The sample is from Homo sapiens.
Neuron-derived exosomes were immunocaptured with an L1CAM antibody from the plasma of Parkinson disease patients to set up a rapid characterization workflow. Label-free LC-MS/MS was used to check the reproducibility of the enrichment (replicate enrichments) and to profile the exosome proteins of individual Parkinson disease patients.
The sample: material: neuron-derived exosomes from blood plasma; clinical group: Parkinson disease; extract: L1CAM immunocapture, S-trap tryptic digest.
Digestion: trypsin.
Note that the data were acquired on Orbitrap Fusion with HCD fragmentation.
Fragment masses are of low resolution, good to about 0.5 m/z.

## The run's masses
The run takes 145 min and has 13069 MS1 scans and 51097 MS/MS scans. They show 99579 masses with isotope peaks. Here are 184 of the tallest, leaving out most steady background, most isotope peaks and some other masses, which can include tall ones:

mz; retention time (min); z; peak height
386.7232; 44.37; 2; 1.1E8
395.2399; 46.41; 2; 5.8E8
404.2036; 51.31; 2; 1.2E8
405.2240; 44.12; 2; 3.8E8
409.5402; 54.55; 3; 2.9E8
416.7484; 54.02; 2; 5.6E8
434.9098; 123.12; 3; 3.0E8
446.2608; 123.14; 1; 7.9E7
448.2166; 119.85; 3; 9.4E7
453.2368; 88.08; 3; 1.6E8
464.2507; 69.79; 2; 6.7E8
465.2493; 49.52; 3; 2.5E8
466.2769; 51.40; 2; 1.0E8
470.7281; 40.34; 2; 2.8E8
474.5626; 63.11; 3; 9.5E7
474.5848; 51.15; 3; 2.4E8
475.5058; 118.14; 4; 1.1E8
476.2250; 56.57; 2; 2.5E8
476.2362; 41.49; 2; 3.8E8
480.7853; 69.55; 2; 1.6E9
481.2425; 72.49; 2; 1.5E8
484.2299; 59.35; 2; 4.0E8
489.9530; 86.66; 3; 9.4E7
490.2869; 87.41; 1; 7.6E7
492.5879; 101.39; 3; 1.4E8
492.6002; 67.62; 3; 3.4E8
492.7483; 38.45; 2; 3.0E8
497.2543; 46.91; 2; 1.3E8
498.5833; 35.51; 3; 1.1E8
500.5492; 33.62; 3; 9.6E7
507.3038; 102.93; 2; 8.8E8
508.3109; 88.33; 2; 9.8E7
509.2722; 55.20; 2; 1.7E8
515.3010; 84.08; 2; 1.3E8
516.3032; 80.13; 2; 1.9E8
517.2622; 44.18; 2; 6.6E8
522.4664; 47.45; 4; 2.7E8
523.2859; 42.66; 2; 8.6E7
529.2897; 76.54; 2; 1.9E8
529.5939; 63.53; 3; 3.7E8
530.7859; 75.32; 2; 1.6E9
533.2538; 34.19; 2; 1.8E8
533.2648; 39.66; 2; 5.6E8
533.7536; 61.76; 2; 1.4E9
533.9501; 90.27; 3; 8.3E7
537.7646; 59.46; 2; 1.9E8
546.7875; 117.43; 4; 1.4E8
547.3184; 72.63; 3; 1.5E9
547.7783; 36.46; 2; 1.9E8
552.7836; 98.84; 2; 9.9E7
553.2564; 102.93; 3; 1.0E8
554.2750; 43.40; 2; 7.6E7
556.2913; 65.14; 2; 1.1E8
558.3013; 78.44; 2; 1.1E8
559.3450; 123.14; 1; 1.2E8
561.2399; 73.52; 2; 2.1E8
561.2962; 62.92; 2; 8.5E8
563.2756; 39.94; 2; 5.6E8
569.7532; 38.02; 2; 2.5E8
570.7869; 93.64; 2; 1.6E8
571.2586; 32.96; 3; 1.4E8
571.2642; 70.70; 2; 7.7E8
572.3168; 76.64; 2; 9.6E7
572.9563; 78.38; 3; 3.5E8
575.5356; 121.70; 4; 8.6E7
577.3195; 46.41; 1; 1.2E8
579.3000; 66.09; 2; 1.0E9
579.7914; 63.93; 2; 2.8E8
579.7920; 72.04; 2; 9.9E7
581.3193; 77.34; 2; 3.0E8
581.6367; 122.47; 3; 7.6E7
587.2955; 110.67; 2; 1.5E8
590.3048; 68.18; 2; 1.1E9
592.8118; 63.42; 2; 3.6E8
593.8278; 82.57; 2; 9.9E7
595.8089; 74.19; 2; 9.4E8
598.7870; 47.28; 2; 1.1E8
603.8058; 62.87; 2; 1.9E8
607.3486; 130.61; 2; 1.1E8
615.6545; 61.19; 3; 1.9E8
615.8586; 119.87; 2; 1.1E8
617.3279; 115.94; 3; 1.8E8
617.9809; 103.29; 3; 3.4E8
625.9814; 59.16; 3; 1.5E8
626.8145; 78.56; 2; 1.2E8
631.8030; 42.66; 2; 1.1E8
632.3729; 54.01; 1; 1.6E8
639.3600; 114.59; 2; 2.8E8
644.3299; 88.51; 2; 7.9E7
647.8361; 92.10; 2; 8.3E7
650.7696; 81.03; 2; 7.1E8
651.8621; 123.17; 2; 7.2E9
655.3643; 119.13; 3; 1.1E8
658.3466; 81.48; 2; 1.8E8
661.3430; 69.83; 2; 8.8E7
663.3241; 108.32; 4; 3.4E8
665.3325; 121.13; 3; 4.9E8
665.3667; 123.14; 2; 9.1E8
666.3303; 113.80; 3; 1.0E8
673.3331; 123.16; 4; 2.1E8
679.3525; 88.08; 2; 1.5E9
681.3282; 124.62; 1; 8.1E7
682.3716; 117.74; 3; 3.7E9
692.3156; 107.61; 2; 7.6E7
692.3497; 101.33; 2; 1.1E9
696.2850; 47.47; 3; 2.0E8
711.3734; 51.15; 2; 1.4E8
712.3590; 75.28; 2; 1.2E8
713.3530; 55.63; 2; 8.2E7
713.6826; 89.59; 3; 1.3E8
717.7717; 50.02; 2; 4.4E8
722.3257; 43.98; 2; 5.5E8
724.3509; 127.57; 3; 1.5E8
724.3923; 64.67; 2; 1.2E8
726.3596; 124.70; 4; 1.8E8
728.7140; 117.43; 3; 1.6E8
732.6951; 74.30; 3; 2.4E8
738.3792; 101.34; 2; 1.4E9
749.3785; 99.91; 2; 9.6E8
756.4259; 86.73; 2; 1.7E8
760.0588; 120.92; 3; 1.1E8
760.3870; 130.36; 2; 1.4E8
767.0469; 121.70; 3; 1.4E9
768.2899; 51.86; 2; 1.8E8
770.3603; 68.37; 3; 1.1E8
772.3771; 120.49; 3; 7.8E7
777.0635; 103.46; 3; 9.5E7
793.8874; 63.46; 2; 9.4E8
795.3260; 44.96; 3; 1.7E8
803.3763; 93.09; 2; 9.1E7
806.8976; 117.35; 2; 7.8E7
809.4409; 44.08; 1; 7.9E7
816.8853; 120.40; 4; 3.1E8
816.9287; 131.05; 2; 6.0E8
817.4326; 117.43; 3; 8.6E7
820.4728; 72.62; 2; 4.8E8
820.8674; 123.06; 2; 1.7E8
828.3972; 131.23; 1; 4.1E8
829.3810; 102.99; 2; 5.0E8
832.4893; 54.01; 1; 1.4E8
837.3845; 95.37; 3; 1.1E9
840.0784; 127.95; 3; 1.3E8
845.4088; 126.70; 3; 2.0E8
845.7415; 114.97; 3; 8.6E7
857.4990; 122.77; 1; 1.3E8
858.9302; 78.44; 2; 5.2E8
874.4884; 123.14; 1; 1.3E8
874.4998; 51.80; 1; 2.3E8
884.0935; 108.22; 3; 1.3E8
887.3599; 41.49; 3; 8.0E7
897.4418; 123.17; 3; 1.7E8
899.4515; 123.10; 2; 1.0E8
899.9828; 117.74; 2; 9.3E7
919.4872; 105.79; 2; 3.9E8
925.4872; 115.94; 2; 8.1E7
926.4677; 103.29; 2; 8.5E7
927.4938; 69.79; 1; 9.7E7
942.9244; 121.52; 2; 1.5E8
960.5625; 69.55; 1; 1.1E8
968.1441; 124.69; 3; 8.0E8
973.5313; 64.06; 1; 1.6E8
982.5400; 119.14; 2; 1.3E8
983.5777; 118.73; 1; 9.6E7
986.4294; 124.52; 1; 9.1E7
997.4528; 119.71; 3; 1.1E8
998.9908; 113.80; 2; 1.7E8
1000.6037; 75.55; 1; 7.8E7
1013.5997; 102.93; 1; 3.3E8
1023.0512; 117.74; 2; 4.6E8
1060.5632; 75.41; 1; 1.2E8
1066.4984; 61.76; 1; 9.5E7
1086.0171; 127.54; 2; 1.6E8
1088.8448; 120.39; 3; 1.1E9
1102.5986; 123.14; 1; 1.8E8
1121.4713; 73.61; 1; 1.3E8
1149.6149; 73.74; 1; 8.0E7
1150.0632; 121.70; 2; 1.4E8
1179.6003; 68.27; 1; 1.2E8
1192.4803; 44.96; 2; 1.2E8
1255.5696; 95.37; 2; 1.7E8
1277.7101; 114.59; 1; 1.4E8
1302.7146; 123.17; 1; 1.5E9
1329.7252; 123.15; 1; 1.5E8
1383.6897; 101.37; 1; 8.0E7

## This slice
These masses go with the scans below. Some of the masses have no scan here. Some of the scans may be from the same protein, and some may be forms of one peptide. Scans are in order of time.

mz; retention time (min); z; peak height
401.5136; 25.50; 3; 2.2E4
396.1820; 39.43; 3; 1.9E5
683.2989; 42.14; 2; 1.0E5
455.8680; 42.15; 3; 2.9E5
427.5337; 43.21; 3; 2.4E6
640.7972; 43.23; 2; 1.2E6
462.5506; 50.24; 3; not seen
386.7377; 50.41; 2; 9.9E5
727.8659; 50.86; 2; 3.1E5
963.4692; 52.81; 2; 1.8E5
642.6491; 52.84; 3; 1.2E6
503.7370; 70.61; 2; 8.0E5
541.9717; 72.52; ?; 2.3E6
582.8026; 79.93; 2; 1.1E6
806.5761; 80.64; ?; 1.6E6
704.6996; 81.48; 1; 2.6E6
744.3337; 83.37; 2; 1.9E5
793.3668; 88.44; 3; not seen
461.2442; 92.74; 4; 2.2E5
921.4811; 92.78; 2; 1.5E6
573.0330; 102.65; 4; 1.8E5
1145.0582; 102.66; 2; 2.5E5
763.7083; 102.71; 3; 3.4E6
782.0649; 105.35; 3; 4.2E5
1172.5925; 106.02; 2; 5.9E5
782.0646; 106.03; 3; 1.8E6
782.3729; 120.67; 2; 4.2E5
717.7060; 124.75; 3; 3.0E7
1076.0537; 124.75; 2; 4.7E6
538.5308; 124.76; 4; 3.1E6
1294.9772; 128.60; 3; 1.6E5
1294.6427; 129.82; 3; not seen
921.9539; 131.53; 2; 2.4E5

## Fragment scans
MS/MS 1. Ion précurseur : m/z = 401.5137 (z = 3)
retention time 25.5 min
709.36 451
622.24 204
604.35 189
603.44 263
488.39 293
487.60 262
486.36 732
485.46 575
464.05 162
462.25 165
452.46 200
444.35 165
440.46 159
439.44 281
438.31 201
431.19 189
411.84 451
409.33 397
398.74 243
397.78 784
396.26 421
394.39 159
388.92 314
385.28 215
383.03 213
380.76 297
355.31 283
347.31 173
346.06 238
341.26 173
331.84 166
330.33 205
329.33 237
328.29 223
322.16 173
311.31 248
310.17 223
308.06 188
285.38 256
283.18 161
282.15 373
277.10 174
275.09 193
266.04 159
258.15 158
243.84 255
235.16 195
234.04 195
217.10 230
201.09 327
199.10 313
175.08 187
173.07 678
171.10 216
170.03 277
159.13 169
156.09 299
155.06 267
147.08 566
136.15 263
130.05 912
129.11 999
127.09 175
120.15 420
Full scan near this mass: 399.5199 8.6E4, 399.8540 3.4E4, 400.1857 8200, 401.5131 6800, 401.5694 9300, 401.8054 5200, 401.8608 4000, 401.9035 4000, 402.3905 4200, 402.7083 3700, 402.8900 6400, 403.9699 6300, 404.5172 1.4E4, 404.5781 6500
Marked peaks:
147.08,y1
234.04,y2
201.09,b2
622.24,b5
709.36,b6
355.31,b6++
411.84,b7++
485.46,b8++
129.11,y1-H2O
217.10,y2-NH3
173.07,a2
120.15,F immonium
Candidate peptides:
1. AEFHHSIM(ox)SQ (confidence 99%)
From: Desmoglein-1 (DSG1, Q02413), a common contaminant

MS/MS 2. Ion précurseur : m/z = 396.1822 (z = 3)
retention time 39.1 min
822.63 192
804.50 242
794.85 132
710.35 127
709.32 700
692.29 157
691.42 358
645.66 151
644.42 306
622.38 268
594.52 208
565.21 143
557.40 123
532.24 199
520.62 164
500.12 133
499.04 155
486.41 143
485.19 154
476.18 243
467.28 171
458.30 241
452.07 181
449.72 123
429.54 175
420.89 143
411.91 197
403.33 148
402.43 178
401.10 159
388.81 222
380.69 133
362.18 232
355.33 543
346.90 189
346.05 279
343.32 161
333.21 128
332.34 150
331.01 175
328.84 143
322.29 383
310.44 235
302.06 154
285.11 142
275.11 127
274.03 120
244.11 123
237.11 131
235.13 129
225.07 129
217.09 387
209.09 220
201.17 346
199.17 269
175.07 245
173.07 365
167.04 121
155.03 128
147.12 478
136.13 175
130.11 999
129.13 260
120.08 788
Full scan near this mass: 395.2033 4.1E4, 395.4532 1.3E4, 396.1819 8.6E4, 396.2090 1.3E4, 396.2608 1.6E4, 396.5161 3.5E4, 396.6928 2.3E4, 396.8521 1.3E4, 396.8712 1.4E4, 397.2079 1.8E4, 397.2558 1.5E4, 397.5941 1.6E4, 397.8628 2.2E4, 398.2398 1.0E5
Compared with scan 1, the neutral mass is about 15.99 Da lighter. The peaks in common include that scan's b2, b5, b6, b6++ and y1.
Marked peaks:
147.12,y1
565.21,y5
201.17,b2
485.19,b4
622.38,b5
709.32,b6
355.33,b6++
129.13,y1-H2O
467.28,b4-H2O
173.07,a2
120.08,F immonium
710.35,b6 isotope
Candidate peptides:
1. AEFHHSIMSQ (confidence 95%)
From: Desmoglein-1 (DSG1, Q02413), a common contaminant

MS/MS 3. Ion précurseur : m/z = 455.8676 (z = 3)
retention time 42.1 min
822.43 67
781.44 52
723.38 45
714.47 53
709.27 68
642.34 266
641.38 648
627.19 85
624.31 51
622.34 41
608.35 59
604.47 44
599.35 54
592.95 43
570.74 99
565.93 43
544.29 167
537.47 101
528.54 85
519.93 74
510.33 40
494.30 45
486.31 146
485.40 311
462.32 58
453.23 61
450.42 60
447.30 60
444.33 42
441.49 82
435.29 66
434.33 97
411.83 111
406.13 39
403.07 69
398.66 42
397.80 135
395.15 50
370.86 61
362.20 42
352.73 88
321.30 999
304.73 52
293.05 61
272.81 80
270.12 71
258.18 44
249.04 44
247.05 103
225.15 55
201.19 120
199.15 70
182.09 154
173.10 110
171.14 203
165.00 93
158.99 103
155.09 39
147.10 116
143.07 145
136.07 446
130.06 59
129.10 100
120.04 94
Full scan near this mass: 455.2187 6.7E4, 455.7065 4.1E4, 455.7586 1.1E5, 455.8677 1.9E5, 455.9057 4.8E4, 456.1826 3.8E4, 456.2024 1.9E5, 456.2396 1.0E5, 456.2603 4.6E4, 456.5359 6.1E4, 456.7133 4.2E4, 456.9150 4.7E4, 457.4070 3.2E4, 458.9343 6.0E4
Against scan 1, this peptide measures about 163.06 Da heavier. The peaks in common include that scan's b2, b5, b6 and b7++.
Marked peaks:
182.09,y1
544.29,y4
441.49,y7++
201.19,b2
622.34,b5
709.27,b6
822.43,b7
411.83,b7++
592.95,b10++
173.10,a2
485.40,b8++ or b4
120.04,F immonium
136.07,Y immonium
Candidate peptides:
1. AEFHHSIM(ox)SQY (confidence 99%)
From: Desmoglein-1 (DSG1, Q02413), a common contaminant

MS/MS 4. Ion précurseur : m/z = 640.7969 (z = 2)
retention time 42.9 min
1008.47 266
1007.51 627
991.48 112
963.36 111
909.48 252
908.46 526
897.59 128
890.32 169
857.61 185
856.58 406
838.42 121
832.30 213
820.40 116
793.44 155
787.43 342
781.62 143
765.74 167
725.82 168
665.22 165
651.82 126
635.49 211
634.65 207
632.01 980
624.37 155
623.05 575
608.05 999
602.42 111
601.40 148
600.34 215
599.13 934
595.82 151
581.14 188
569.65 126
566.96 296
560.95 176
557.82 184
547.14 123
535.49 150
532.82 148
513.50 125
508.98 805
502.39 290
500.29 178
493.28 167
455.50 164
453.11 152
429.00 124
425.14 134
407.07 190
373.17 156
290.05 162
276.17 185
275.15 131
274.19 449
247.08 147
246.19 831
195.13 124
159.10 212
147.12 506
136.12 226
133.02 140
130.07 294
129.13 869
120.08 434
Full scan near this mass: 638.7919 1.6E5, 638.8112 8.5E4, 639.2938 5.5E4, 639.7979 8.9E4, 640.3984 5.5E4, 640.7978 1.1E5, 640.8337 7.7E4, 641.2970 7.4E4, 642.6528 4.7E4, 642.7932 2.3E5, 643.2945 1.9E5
Marked peaks:
147.12,y1
535.49,y4
793.44,y6
908.46,y7
1007.51,y8
560.95,y9++
274.19,b2
373.17,b3
129.13,y1-H2O
133.02,a1
246.19,a2
632.01,prec-H2O++
909.48,y7 isotope
1008.47,y8 isotope
Candidate peptides:
1. C(cam)LVDEEEMKK (confidence 99%)
From: Inter-alpha-trypsin inhibitor heavy chain H1 (ITIH1, P19827)

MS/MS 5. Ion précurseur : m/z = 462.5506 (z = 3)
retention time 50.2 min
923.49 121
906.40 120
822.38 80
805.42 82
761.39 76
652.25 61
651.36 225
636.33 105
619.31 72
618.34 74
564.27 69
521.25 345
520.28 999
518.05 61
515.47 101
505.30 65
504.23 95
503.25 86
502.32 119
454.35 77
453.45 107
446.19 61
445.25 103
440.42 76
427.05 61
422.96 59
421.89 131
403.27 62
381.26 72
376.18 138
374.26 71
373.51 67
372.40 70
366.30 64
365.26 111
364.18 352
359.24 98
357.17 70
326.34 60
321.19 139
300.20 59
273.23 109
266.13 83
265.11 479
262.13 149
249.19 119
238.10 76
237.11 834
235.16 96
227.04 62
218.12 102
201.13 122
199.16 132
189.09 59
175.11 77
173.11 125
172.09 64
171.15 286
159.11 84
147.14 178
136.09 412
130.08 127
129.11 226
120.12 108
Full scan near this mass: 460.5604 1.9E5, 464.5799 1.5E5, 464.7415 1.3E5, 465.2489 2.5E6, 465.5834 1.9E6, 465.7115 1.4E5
Marked peaks:
147.14,y1
262.13,y2
376.18,y3
520.28,y5
651.36,y6
326.34,y6++
822.38,y8
265.11,b2
364.18,b3
564.27,b5
129.11,y1-H2O
374.26,y7-H2O++
237.11,a2
359.24,b7-H2O++ or y3-NH3
445.25,b4-H2O or y4-H2O
453.45,b9-H2O++ or y9-H2O++
906.40,y9-NH3 or b9-NH3
923.49,b9 or y9
136.09,Y immonium
365.26,b3 isotope
521.25,y5 isotope
652.25,y6 isotope
Candidate peptides:
1. TYVVTGNMGSNDK (confidence 99%)
From: Desmoglein-1 (DSG1, Q02413), a common contaminant

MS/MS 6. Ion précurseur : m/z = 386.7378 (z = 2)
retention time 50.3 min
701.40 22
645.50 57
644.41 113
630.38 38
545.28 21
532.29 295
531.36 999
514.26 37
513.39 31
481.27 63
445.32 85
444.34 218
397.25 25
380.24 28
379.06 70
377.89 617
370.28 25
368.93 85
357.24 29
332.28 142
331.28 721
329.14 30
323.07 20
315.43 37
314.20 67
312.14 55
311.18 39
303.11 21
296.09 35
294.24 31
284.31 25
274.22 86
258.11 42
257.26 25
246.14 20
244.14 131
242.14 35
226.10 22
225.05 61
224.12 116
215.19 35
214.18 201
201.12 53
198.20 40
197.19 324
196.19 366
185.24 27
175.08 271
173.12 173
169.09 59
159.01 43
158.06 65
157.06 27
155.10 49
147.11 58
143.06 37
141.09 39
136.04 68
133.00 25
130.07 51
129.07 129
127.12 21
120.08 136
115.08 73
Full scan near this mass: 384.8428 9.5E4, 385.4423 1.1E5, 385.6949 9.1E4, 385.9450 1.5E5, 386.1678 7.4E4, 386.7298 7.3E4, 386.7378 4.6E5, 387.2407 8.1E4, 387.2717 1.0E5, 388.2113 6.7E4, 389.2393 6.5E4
Marked peaks:
175.08,y1
274.22,y2
331.28,y3
444.34,y4
531.36,y5
644.41,y6
242.14,b2
329.14,b3
513.39,y5-H2O
224.12,b2-H2O
311.18,b3-H2O
312.14,b3-NH3
481.27,b5-H2O
214.18,a2
377.89,prec-H2O++
445.32,y4 isotope
532.29,y5 isotope
645.50,y6 isotope
Candidate peptides:
1. QLSIGVR (confidence 99%)
From: Desmoglein-1 (DSG1, Q02413), a common contaminant

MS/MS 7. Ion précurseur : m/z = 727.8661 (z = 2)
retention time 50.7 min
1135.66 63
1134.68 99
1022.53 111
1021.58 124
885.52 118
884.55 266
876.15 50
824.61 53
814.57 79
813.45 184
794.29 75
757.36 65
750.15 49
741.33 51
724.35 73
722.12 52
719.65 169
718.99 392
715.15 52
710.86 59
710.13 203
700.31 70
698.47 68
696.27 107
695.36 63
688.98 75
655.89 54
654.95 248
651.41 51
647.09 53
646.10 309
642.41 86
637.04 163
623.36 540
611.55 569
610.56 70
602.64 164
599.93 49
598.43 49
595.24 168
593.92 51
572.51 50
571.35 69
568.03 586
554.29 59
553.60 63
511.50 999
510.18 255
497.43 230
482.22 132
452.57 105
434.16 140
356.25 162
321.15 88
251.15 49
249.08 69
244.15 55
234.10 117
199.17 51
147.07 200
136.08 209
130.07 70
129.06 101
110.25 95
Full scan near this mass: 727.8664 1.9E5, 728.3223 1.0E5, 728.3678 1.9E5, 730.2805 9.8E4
Marked peaks:
147.07,y1
234.10,y2
321.15,y3
434.16,y4
571.35,y5
642.41,y6
757.36,y7
698.47,b6
813.45,b7
884.55,b8
1021.58,b9
511.50,b9++
1134.68,b10
568.03,b10++
611.55,b11++
654.95,b12++
554.29,y5-NH3
129.06,y1-H2O or a1
718.99,prec-H2O++
110.25,H immonium
814.57,b7 isotope
885.52,b8 isotope
1135.66,b10 isotope
Candidate peptides:
1. RLLEGEDAHLSSQ (confidence 99%)
From: Keratin, type I cytoskeletal 16 (KRT16, P08779) (or a close relative), a common contaminant

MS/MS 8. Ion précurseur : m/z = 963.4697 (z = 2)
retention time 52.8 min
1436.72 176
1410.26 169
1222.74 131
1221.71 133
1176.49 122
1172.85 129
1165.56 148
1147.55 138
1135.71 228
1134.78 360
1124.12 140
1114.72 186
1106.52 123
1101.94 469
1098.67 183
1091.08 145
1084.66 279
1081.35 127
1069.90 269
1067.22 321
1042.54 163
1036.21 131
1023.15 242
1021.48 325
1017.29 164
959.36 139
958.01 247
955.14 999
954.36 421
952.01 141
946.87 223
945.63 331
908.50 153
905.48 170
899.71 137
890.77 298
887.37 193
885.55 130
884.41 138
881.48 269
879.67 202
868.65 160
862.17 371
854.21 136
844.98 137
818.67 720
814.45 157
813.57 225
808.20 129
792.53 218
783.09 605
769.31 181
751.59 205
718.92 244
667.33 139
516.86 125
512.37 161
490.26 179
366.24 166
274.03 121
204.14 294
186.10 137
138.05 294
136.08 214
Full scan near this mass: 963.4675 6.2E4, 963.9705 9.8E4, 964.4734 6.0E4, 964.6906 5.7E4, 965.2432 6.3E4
Against scan 7, the neutral mass is about 471.21 Da heavier. Recurring here: scan 7's b7, b8, b9 and b10. Moved by the same mass, divided by the ion's charge: scan 7's b12++ to 890.77 (b17++ here), y3 to 792.53 (y8 here), y4 to 905.48 (y9 here), y5 to 1042.54 (y10 here).
Marked peaks:
204.14,y2
490.26,y5
792.53,y8
905.48,y9
1042.54,y10
512.37,b4
813.57,b7
884.41,b8
1021.48,b9
1134.78,b10
1221.71,b11
1436.72,b13
783.09,b14++
818.67,b15++
862.17,b16++
890.77,b17++
186.10,y2-H2O
366.24,b3-NH3
954.36,prec-H2O++
1135.71,b10 isotope
Candidate peptides:
1. RLLEGEDAHLSSQQASGQ (confidence 99%)
From: Keratin, type I cytoskeletal 16 (KRT16, P08779) (or a close relative), a common contaminant

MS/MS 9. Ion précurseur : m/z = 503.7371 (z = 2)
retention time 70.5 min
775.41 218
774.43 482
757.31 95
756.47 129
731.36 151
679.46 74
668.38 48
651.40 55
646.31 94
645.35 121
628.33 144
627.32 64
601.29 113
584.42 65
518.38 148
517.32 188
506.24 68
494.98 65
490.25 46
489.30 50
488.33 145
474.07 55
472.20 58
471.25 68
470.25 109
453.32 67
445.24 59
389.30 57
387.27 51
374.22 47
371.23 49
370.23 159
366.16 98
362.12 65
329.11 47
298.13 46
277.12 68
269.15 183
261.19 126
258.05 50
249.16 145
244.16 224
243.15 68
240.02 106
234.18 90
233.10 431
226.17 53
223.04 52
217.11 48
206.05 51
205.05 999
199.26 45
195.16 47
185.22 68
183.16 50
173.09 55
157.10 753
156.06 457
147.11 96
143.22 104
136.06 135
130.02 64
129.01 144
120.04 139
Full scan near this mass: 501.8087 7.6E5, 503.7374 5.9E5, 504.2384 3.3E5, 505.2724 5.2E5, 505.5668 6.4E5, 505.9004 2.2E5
Marked peaks:
156.06,y1
269.15,y2
370.23,y3
517.32,y4
645.35,y5
774.43,y6
453.32,y7++
233.10,b2
362.12,b3
490.25,b4
627.32,y5-H2O
628.33,y5-NH3
205.05,a2
120.04,F immonium
371.23,y3 isotope
775.41,y6 isotope
Candidate peptides:
1. TMEQFTIH (confidence 99%)
From: Inter-alpha-trypsin inhibitor heavy chain H1 (ITIH1, P19827)

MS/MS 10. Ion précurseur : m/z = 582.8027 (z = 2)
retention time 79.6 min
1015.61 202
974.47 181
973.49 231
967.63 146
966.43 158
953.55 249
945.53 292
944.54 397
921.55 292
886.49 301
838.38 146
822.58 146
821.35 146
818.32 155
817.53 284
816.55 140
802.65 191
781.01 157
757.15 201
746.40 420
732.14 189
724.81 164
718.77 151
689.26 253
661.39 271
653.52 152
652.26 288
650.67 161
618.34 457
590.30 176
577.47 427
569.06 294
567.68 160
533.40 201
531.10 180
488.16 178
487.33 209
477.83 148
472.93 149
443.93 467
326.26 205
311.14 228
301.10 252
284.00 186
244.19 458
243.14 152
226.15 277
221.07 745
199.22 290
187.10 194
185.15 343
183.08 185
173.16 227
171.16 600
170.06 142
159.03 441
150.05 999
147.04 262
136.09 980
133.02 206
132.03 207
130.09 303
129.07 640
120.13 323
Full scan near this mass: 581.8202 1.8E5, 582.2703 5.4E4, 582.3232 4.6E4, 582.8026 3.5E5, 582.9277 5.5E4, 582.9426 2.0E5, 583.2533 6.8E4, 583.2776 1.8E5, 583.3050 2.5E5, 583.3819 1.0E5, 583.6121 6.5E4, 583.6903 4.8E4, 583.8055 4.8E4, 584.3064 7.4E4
Marked peaks:
150.05,y1
221.07,y2
838.38,y7
966.43,y8
533.40,y9++
199.22,b2
652.26,b6
944.54,b8
472.93,b8++
1015.61,b9
132.03,y1-H2O
171.16,a2
136.09,Y immonium
945.53,b8 isotope
Candidate peptides:
1. VVKPLDYEAM (confidence 99%)
From: Desmoglein-1 (DSG1, Q02413), a common contaminant

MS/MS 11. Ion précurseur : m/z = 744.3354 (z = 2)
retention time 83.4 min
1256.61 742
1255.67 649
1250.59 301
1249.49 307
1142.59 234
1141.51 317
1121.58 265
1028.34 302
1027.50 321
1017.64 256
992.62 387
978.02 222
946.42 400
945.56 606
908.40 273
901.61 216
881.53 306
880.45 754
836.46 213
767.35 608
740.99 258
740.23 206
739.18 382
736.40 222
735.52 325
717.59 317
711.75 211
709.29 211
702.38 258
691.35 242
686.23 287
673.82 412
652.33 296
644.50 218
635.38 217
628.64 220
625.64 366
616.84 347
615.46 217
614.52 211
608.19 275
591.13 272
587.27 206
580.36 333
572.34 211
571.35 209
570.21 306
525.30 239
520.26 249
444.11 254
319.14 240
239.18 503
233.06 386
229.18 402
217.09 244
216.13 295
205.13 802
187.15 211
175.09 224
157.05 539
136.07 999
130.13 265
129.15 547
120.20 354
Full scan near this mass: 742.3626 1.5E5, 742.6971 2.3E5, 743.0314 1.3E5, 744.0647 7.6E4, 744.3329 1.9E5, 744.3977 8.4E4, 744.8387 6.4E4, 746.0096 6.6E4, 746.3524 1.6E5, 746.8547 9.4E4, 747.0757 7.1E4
Marked peaks:
239.18,y2
652.33,y5
767.35,y6
880.45,y7
1027.50,y8
1141.51,y9
1255.67,y10
628.64,y10++
233.06,b2
608.19,b5
836.46,b7
992.62,b8
1121.58,b9
1249.49,b10
635.38,y5-NH3
444.11,b4-NH3
591.13,b5-NH3
205.13,a2
319.14,a3
735.52,prec-H2O++
120.20,F immonium
136.07,Y immonium
881.53,y7 isotope
1142.59,y9 isotope
1250.59,b10 isotope
Candidate peptides:
1. TMNNFLDREQYG (confidence 99%)
From: Desmoglein-1 (DSG1, Q02413), a common contaminant

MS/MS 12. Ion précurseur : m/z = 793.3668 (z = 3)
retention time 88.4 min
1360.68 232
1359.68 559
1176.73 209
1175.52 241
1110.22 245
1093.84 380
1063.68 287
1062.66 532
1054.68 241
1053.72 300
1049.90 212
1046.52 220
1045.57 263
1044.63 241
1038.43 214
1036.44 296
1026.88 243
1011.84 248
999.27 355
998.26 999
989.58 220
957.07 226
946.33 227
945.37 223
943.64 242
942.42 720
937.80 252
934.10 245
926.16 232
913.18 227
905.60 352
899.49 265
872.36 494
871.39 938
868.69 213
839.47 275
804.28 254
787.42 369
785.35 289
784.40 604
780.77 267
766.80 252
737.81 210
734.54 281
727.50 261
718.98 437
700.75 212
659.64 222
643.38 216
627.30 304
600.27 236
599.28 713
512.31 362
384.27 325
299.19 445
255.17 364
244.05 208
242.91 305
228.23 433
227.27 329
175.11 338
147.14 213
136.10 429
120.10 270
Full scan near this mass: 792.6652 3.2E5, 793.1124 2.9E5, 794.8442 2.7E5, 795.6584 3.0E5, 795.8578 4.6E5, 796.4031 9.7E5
Marked peaks:
175.11,y1
512.31,y4
599.28,y5
784.40,y7
871.39,y8
942.42,y9
643.38,y12++
998.26,y19++
1062.66,y20++
255.17,b2
384.27,b3
718.98,b13++
934.10,b18++
734.54,y14-H2O++
1110.22,y21-H2O++
227.27,a2
787.42,prec-H2O+++
136.10,Y immonium
600.27,y5 isotope
785.35,y7 isotope
872.36,y8 isotope
Candidate peptides:
1. (fo)-LLEGEDAHLSSQQASGQSYSSR (confidence 80%)
From: Keratin, type I cytoskeletal 16 (KRT16, P08779) (or a close relative), a common contaminant, if the peptide is right

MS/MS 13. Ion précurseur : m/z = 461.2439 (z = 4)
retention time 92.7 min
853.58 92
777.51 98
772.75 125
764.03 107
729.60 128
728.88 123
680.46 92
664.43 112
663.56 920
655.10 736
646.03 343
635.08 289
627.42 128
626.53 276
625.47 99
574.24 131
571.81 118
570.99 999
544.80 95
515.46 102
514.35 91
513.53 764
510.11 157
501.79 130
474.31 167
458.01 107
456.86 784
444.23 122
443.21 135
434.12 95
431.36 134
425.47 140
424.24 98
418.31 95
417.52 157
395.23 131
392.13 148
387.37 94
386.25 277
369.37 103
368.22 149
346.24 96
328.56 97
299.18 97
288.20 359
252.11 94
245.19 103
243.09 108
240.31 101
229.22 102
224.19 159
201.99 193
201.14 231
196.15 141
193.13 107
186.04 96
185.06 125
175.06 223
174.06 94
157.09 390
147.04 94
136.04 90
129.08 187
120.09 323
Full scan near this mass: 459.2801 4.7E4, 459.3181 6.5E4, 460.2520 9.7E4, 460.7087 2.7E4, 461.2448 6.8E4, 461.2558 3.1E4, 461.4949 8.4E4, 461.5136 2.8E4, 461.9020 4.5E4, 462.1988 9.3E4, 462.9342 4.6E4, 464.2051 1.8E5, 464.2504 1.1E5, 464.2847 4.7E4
Marked peaks:
175.06,y1
288.20,y2
513.53,y8++
570.99,y9++
635.08,y10++
663.56,y11++
728.88,y12++
772.75,y13++
185.06,b2
299.18,b3
386.25,b4
574.24,b6
368.22,b4-H2O
157.09,a2 or y1-H2O
387.37,b4 isotope
Candidate peptides:
1. ALNSMGQDLERPLELR (confidence 99%)
From: Desmoglein-1 (DSG1, Q02413), a common contaminant

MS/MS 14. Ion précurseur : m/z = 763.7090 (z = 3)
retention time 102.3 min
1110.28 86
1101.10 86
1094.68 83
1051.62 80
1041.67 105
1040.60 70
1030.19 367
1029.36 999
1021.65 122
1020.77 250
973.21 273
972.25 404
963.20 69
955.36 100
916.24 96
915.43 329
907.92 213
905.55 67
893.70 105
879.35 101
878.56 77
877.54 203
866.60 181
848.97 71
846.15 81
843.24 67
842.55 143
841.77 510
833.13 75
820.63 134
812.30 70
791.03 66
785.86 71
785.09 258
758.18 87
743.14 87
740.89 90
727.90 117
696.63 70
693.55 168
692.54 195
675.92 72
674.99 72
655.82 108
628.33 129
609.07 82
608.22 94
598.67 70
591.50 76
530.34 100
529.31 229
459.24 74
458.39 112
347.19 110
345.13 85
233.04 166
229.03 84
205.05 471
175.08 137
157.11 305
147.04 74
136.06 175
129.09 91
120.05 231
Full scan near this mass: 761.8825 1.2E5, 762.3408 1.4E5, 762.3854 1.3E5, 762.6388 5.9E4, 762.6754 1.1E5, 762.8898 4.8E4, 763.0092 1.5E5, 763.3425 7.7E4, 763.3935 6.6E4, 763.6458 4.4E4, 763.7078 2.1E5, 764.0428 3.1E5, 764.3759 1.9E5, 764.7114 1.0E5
Relative to scan 11, this peptide measures about 801.45 Da heavier. Shared peaks include that scan's b2 and b5. Shifted by that mass, divided by the ion's charge: that scan's y2 to 1040.60 (y9 here), y10++ to 1029.36 (y17++ here).
Marked peaks:
175.08,y1
345.13,y3
458.39,y4
529.31,y5
692.54,y6
820.63,y7
877.54,y8
1040.60,y9
785.09,y13++
841.77,y14++
915.43,y15++
972.25,y16++
1029.36,y17++
1094.68,y18++
233.04,b2
347.19,b3
608.22,b5
157.11,y1-H2O
963.20,y16-H2O++
205.05,a2
120.05,F immonium
136.06,Y immonium
530.34,y5 isotope
878.56,y8 isotope
Candidate peptides:
1. TMNNFLDREQYGQYALAVR (confidence 99%)
From: Desmoglein-1 (DSG1, Q02413), a common contaminant

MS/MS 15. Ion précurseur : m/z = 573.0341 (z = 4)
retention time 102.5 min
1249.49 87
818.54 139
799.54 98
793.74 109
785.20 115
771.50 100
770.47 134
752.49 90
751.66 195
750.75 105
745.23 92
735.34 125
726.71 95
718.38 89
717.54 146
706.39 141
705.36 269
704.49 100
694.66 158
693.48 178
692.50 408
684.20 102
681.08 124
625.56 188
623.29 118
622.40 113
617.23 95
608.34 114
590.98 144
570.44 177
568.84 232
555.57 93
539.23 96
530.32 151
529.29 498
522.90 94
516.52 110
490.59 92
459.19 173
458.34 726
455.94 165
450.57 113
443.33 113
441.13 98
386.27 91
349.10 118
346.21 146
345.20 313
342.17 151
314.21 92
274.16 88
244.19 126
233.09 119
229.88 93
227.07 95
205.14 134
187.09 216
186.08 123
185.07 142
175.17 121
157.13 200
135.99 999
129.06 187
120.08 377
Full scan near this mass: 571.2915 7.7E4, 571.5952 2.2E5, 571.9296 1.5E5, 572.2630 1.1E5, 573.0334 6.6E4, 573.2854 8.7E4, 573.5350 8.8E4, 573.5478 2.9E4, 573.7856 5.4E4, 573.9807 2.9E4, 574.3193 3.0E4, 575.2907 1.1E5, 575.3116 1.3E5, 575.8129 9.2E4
Same neutral mass as scan 14, at another charge and at about the same time. The peaks in common include scan 14's b2, b5, y1, y3, y4, y5, y6 and y13++.
Marked peaks:
175.17,y1
274.16,y2
345.20,y3
458.34,y4
229.88,y4++
529.29,y5
692.50,y6
785.20,y13++
233.09,b2
608.34,b5
1249.49,b10
625.56,b10++
735.34,b12++
799.54,b13++
157.13,y1-H2O
205.14,a2
568.84,prec-H2O++++
120.08,F immonium
135.99,Y immonium
459.19,y4 isotope
530.32,y5 isotope
693.48,y6 isotope
Candidate peptides:
1. TMNNFLDREQYGQYALAVR (confidence 99%)
From: Desmoglein-1 (DSG1, Q02413), a common contaminant

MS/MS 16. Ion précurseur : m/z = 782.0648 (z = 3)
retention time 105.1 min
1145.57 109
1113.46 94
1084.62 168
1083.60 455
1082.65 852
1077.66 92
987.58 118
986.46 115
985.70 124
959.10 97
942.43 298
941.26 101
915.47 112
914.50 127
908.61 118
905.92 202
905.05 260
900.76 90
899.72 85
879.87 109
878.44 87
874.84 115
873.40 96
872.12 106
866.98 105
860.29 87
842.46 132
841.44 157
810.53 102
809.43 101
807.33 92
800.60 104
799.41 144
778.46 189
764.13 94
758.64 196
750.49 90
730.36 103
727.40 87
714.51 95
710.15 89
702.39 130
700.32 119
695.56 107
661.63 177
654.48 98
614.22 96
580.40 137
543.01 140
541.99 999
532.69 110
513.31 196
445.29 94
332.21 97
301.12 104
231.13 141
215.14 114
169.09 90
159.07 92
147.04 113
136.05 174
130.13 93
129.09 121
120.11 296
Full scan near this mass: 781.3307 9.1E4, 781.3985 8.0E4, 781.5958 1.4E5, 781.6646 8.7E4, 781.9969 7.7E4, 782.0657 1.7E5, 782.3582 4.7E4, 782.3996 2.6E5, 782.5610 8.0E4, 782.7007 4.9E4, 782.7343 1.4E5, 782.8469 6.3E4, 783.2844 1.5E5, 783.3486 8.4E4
Marked peaks:
513.31,y4
799.41,y7
914.50,y8
1082.65,y10
541.99,y10++
231.13,b2
332.21,b3
445.29,b4
750.49,b7
878.44,b8
1145.57,b11-H2O
120.11,F immonium
1083.60,y10 isotope
Candidate peptides:
1. TETITGFQVDAVPAN(deam)GQTPIQR (confidence 40%)
From: Fibronectin (FN1, P02751), if the peptide is right

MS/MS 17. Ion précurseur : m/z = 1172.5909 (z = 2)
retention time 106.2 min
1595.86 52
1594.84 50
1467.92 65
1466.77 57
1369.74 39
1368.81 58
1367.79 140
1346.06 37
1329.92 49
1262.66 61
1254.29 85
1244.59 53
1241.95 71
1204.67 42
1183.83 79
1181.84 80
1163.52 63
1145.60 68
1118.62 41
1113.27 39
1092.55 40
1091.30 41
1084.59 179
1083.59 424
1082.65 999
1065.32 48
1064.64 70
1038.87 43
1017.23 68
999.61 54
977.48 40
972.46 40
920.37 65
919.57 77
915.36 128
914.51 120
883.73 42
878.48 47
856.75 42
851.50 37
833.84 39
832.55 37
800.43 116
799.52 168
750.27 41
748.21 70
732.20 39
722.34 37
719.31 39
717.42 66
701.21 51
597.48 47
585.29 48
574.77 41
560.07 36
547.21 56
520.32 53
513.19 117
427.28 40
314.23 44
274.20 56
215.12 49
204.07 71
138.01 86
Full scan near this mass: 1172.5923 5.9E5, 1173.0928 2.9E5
Marked peaks:
513.19,y4
799.52,y7
914.51,y8
1082.65,y10
1181.84,y11
1367.79,y13
1466.77,y14
1594.84,y15
750.27,b7
878.48,b8
977.48,b9
1092.55,b10
1163.52,b11
1262.66,b12
597.48,y5-NH3
314.23,b3-H2O
427.28,b4-H2O
585.29,b6-H2O
1145.60,b11-H2O
1244.59,b12-H2O
722.34,a7
1083.59,y10 isotope
1368.81,y13 isotope
1595.86,y15 isotope
Candidate peptides:
1. TETITGFQVDAVPAN(deam)GQTPIQR (confidence 85%)
From: Fibronectin (FN1, P02751)

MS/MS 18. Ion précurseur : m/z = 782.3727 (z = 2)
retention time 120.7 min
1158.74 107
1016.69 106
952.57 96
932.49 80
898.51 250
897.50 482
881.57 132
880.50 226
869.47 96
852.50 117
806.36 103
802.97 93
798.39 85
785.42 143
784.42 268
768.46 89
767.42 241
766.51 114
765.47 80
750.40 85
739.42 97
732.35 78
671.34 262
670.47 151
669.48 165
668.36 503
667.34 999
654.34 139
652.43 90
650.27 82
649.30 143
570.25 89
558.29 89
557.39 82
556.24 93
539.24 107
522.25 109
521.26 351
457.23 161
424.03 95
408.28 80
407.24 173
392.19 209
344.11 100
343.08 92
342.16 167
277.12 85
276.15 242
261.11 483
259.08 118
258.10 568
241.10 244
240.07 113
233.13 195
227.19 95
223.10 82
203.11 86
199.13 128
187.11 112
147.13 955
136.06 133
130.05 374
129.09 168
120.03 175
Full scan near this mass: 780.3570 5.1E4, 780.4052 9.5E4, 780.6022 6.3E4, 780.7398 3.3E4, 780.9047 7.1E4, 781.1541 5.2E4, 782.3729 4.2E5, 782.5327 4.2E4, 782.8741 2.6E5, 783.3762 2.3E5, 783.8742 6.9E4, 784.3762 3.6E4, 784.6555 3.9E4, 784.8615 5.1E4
Marked peaks:
147.13,y1
276.15,y2
407.24,y3
570.25,y4
667.34,y5
227.19,b2
342.16,b3
784.42,b7
897.50,b8
129.09,y1-H2O
258.10,y2-H2O
649.30,y5-H2O
652.43,b6-H2O
767.42,b7-NH3
880.50,b8-NH3
199.13,a2
869.47,a8
130.05,y1-NH3 or y2-NH3++
136.06,Y immonium
668.36,y5 isotope
768.46,b7-NH3 isotope
785.42,b7 isotope
881.57,b8-NH3 isotope
898.51,b8 isotope
Candidate peptides:
1. ILDVNDNIPYMEQ (confidence 99%)
From: Desmoglein-1 (DSG1, Q02413), a common contaminant

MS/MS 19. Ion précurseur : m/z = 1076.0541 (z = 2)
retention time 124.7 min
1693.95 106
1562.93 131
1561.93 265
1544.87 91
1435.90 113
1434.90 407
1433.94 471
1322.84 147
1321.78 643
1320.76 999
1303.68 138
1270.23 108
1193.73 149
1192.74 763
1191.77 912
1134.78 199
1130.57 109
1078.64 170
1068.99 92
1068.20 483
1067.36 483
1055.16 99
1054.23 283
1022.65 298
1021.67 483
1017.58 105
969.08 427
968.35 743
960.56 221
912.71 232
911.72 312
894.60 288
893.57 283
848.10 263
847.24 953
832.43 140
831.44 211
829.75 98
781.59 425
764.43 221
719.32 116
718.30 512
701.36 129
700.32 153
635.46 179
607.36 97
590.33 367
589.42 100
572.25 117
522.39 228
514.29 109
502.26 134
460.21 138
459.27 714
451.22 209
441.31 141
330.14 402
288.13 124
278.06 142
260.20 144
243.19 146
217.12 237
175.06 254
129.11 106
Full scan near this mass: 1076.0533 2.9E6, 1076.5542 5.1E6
Marked peaks:
175.06,y1
288.13,y2
451.22,y3
522.39,y4
635.46,y5
764.43,y6
893.57,y7
1021.67,y8
1134.78,y9
1191.77,y10
1320.76,y11
1433.94,y12
1561.93,y13
781.59,y13++
847.24,y14++
911.72,y15++
968.35,y16++
217.12,b2
330.14,b3
459.27,b4
590.33,b5
718.30,b6
831.44,b7
960.56,b8
1017.58,b9
1130.57,b10
1303.68,y11-NH3
1544.87,y13-NH3
441.31,b4-H2O
572.25,b5-H2O
700.32,b6-H2O
1067.36,prec-H2O++
460.21,b4 isotope
719.32,b6 isotope
832.43,b7 isotope
1022.65,y8 isotope
1192.74,y10 isotope
1321.78,y11 isotope
1434.90,y12 isotope
1562.93,y13 isotope
Candidate peptides:
1. TDLEMQIEGLKEELAYLR (confidence 99%)
From: Keratin, type I cytoskeletal 16 (KRT16, P08779) (or a close relative), a common contaminant

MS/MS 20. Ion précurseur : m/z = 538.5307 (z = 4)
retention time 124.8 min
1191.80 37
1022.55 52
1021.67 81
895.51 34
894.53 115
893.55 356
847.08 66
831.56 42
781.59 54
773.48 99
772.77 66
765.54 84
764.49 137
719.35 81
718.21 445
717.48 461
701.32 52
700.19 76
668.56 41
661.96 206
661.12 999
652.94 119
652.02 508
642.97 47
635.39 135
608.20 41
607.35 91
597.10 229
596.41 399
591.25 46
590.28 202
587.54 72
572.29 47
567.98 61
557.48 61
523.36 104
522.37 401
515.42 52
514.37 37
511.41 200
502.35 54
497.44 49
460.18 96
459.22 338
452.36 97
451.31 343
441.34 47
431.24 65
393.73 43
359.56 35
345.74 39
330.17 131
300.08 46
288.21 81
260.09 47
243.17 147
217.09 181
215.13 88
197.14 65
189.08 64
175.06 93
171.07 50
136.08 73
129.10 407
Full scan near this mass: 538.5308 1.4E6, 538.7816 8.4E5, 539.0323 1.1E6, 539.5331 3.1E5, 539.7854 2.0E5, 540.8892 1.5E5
The same neutral mass as scan 19, in a different charge state and at about the same time. Recurring here: that scan's y4, y5, y6, y7, y8, y10, y13++ and y14++.
Marked peaks:
175.06,y1
288.21,y2
451.31,y3
522.37,y4
635.39,y5
764.49,y6
893.55,y7
1021.67,y8
511.41,y8++
567.98,y9++
1191.80,y10
596.41,y10++
661.12,y11++
717.48,y12++
781.59,y13++
847.08,y14++
217.09,b2
330.17,b3
459.22,b4
590.28,b5
718.21,b6
831.56,b7
587.54,y10-H2O++
652.02,y11-H2O++
572.29,b5-H2O
189.08,a2
431.24,a4
136.08,Y immonium
452.36,y3 isotope
460.18,b4 isotope
523.36,y4 isotope
591.25,b5 isotope
719.35,b6 isotope
765.54,y6 isotope
894.53,y7 isotope
1022.55,y8 isotope
Candidate peptides:
1. TDLEMQIEGLKEELAYLR (confidence 99%)
From: Keratin, type I cytoskeletal 16 (KRT16, P08779) (or a close relative), a common contaminant

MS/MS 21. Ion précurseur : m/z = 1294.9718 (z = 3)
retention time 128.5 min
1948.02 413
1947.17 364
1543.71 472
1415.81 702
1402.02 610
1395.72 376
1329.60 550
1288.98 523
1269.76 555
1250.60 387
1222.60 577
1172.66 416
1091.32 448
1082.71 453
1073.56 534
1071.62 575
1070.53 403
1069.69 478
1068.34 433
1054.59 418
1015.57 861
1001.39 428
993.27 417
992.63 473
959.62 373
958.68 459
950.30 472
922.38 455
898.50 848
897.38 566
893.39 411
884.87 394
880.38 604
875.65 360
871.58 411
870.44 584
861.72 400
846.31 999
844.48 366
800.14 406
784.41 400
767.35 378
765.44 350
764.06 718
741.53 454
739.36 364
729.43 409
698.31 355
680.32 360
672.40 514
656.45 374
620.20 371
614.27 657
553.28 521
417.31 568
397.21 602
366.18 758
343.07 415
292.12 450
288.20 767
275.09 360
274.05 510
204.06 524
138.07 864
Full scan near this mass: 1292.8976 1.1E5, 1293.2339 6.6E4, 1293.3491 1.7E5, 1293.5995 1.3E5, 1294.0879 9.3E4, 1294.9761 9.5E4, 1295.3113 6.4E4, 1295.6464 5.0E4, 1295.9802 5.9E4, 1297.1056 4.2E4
Marked peaks:
288.20,y2
417.31,y3
844.48,y7
958.68,y8
1071.62,y9
1172.66,y10
1415.81,y12
1543.71,y13
950.30,y16++
784.41,b7
897.38,b8
993.27,b17++
1288.98,prec-H2O+++
Candidate peptides:
1. ILDVNDNIPYMEQ(deam)SSYTIEIQENTLNSNLLEIR (confidence 35%)
2. ILDVNDNIPYMEQSSYTIEIQ(deam)ENTLNSNLLEIR (confidence 10%)
3. ILDVNDN(deam)IPYMEQSSYTIEIQENTLNSNLLEIR (confidence 10%)
4. ILDVNDNIPYMEQSSYTIEIQENTLNSNLLEIR picked at isotope +1 (confidence 10%)
From: Desmoglein-1 (DSG1, Q02413), a common contaminant, if the peptide is right

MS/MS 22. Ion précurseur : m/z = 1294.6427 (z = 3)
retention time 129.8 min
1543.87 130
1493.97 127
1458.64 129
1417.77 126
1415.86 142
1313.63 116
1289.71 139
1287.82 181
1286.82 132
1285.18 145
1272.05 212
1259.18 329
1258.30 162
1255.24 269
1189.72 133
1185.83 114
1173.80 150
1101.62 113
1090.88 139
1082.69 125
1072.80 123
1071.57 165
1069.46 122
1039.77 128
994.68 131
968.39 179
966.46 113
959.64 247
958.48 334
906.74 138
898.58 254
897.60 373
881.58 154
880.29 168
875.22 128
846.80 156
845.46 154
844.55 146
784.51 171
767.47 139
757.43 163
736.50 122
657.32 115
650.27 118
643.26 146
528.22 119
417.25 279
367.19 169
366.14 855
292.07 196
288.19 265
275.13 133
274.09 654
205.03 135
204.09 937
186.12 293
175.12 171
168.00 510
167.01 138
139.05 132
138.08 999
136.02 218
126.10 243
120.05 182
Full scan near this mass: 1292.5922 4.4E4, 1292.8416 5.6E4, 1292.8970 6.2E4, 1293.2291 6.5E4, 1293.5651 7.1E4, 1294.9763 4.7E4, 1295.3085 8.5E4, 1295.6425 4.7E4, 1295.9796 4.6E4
Marked peaks:
175.12,y1
288.19,y2
417.25,y3
757.43,y6
844.55,y7
958.48,y8
1071.57,y9
1286.82,y11
1415.86,y12
1543.87,y13
784.51,b7
897.60,b8
1417.77,b12
136.02,Y immonium
898.58,b8 isotope
959.64,y8 isotope
Candidate peptides:
1. ILDVNDNIPYMEQSSYTIEIQENTLNSNLLEIR (confidence 90%)
From: Desmoglein-1 (DSG1, Q02413), a common contaminant

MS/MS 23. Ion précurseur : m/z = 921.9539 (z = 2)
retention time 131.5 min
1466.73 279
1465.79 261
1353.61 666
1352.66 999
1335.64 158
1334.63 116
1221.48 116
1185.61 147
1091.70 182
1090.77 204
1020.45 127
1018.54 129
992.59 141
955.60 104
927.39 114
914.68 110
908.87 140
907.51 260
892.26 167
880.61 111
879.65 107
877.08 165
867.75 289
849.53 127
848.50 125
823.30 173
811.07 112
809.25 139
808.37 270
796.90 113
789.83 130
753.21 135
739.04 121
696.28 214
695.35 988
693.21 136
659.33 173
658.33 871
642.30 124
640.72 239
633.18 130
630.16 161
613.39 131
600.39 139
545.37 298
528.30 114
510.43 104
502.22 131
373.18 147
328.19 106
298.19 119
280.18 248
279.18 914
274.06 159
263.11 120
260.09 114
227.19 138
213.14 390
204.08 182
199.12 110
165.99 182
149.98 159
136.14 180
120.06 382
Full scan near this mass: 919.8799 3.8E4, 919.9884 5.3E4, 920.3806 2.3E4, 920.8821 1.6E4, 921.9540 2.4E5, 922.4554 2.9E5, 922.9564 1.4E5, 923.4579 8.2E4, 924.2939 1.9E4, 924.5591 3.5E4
Marked peaks:
165.99,y1
279.18,y2
753.21,y6
1185.61,y10
227.19,b2
658.33,b6
927.39,b9
1352.66,b12
1465.79,b13
1334.63,b12-H2O
1335.64,b12-NH3
199.12,a2
502.22,a5
120.06,F immonium
136.14,Y immonium
659.33,b6 isotope
1353.61,b12 isotope
1466.73,b13 isotope
Candidate peptides:
1. ILGDMQPGDYFDLVLF (confidence 99%)
From: Inter-alpha-trypsin inhibitor heavy chain H1 (ITIH1, P19827)

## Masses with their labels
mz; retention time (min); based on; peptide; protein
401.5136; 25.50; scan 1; AEFHHSIM(ox)SQ; DSG1, a contaminant
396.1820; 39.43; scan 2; AEFHHSIMSQ; DSG1, a contaminant
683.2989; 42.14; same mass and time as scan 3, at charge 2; AEFHHSIM(ox)SQY; DSG1, a contaminant
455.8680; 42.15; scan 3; AEFHHSIM(ox)SQY; DSG1, a contaminant
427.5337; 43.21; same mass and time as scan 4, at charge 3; C(cam)LVDEEEMKK; ITIH1
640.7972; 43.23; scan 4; C(cam)LVDEEEMKK; ITIH1
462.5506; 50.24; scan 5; TYVVTGNMGSNDK; DSG1, a contaminant
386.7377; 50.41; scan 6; QLSIGVR; DSG1, a contaminant
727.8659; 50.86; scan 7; RLLEGEDAHLSSQ; KRT16 (or a close relative), a contaminant
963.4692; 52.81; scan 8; RLLEGEDAHLSSQQASGQ; KRT16 (or a close relative), a contaminant
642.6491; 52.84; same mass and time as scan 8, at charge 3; RLLEGEDAHLSSQQASGQ; KRT16 (or a close relative), a contaminant
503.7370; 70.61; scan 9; TMEQFTIH; ITIH1
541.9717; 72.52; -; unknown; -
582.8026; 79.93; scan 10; VVKPLDYEAM; DSG1, a contaminant
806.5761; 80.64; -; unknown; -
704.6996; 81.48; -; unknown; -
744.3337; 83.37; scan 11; TMNNFLDREQYG; DSG1, a contaminant
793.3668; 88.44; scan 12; (fo)-LLEGEDAHLSSQQASGQSYSSR (uncertain); KRT16 (or a close relative), a contaminant, if the peptide is right
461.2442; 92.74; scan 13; ALNSMGQDLERPLELR; DSG1, a contaminant
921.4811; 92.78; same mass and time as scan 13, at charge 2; ALNSMGQDLERPLELR; DSG1, a contaminant
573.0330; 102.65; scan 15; TMNNFLDREQYGQYALAVR; DSG1, a contaminant
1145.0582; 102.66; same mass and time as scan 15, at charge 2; TMNNFLDREQYGQYALAVR; DSG1, a contaminant
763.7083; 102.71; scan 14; TMNNFLDREQYGQYALAVR; DSG1, a contaminant
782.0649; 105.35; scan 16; TETITGFQVDAVPAN(deam)GQTPIQR (only a guess); FN1, if the peptide is right
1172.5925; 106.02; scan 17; TETITGFQVDAVPAN(deam)GQTPIQR; FN1
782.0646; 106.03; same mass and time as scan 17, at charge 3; TETITGFQVDAVPAN(deam)GQTPIQR; FN1
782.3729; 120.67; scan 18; ILDVNDNIPYMEQ; DSG1, a contaminant
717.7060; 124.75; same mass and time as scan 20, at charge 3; TDLEMQIEGLKEELAYLR; KRT16 (or a close relative), a contaminant
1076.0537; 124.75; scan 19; TDLEMQIEGLKEELAYLR; KRT16 (or a close relative), a contaminant
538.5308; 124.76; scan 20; TDLEMQIEGLKEELAYLR; KRT16 (or a close relative), a contaminant
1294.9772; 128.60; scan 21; ILDVNDNIPYMEQ(deam)SSYTIEIQENTLNSNLLEIR (only a guess); DSG1, a contaminant, if the peptide is right
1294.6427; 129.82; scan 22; ILDVNDNIPYMEQSSYTIEIQENTLNSNLLEIR; DSG1, a contaminant
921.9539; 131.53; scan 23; ILGDMQPGDYFDLVLF; ITIH1

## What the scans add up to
- Scans 1, 2, 3, 5, 6, 10, 11, 13, 14, 15, 18 and 22: 10 peptides of Desmoglein-1 (DSG1, Q02413), a common contaminant. These scans cover residues 129-144, 220-238, 259-291, 333-342, 346-352, 355-365 and 391-403 of its 1049 residues. Scan 21 may belong here too.
- Scans 4, 9 and 23: 3 peptides of Inter-alpha-trypsin inhibitor heavy chain H1 (ITIH1, P19827). These scans cover residues 142-149, 318-333 and 540-549 of its 911 residues.
- Scans 7, 8, 19 and 20: 3 peptides of Keratin, type I cytoskeletal 16 (KRT16, P08779), a common contaminant. These scans cover residues 235-252 and 419-436 of its 473 residues. Scan 12 may belong here too.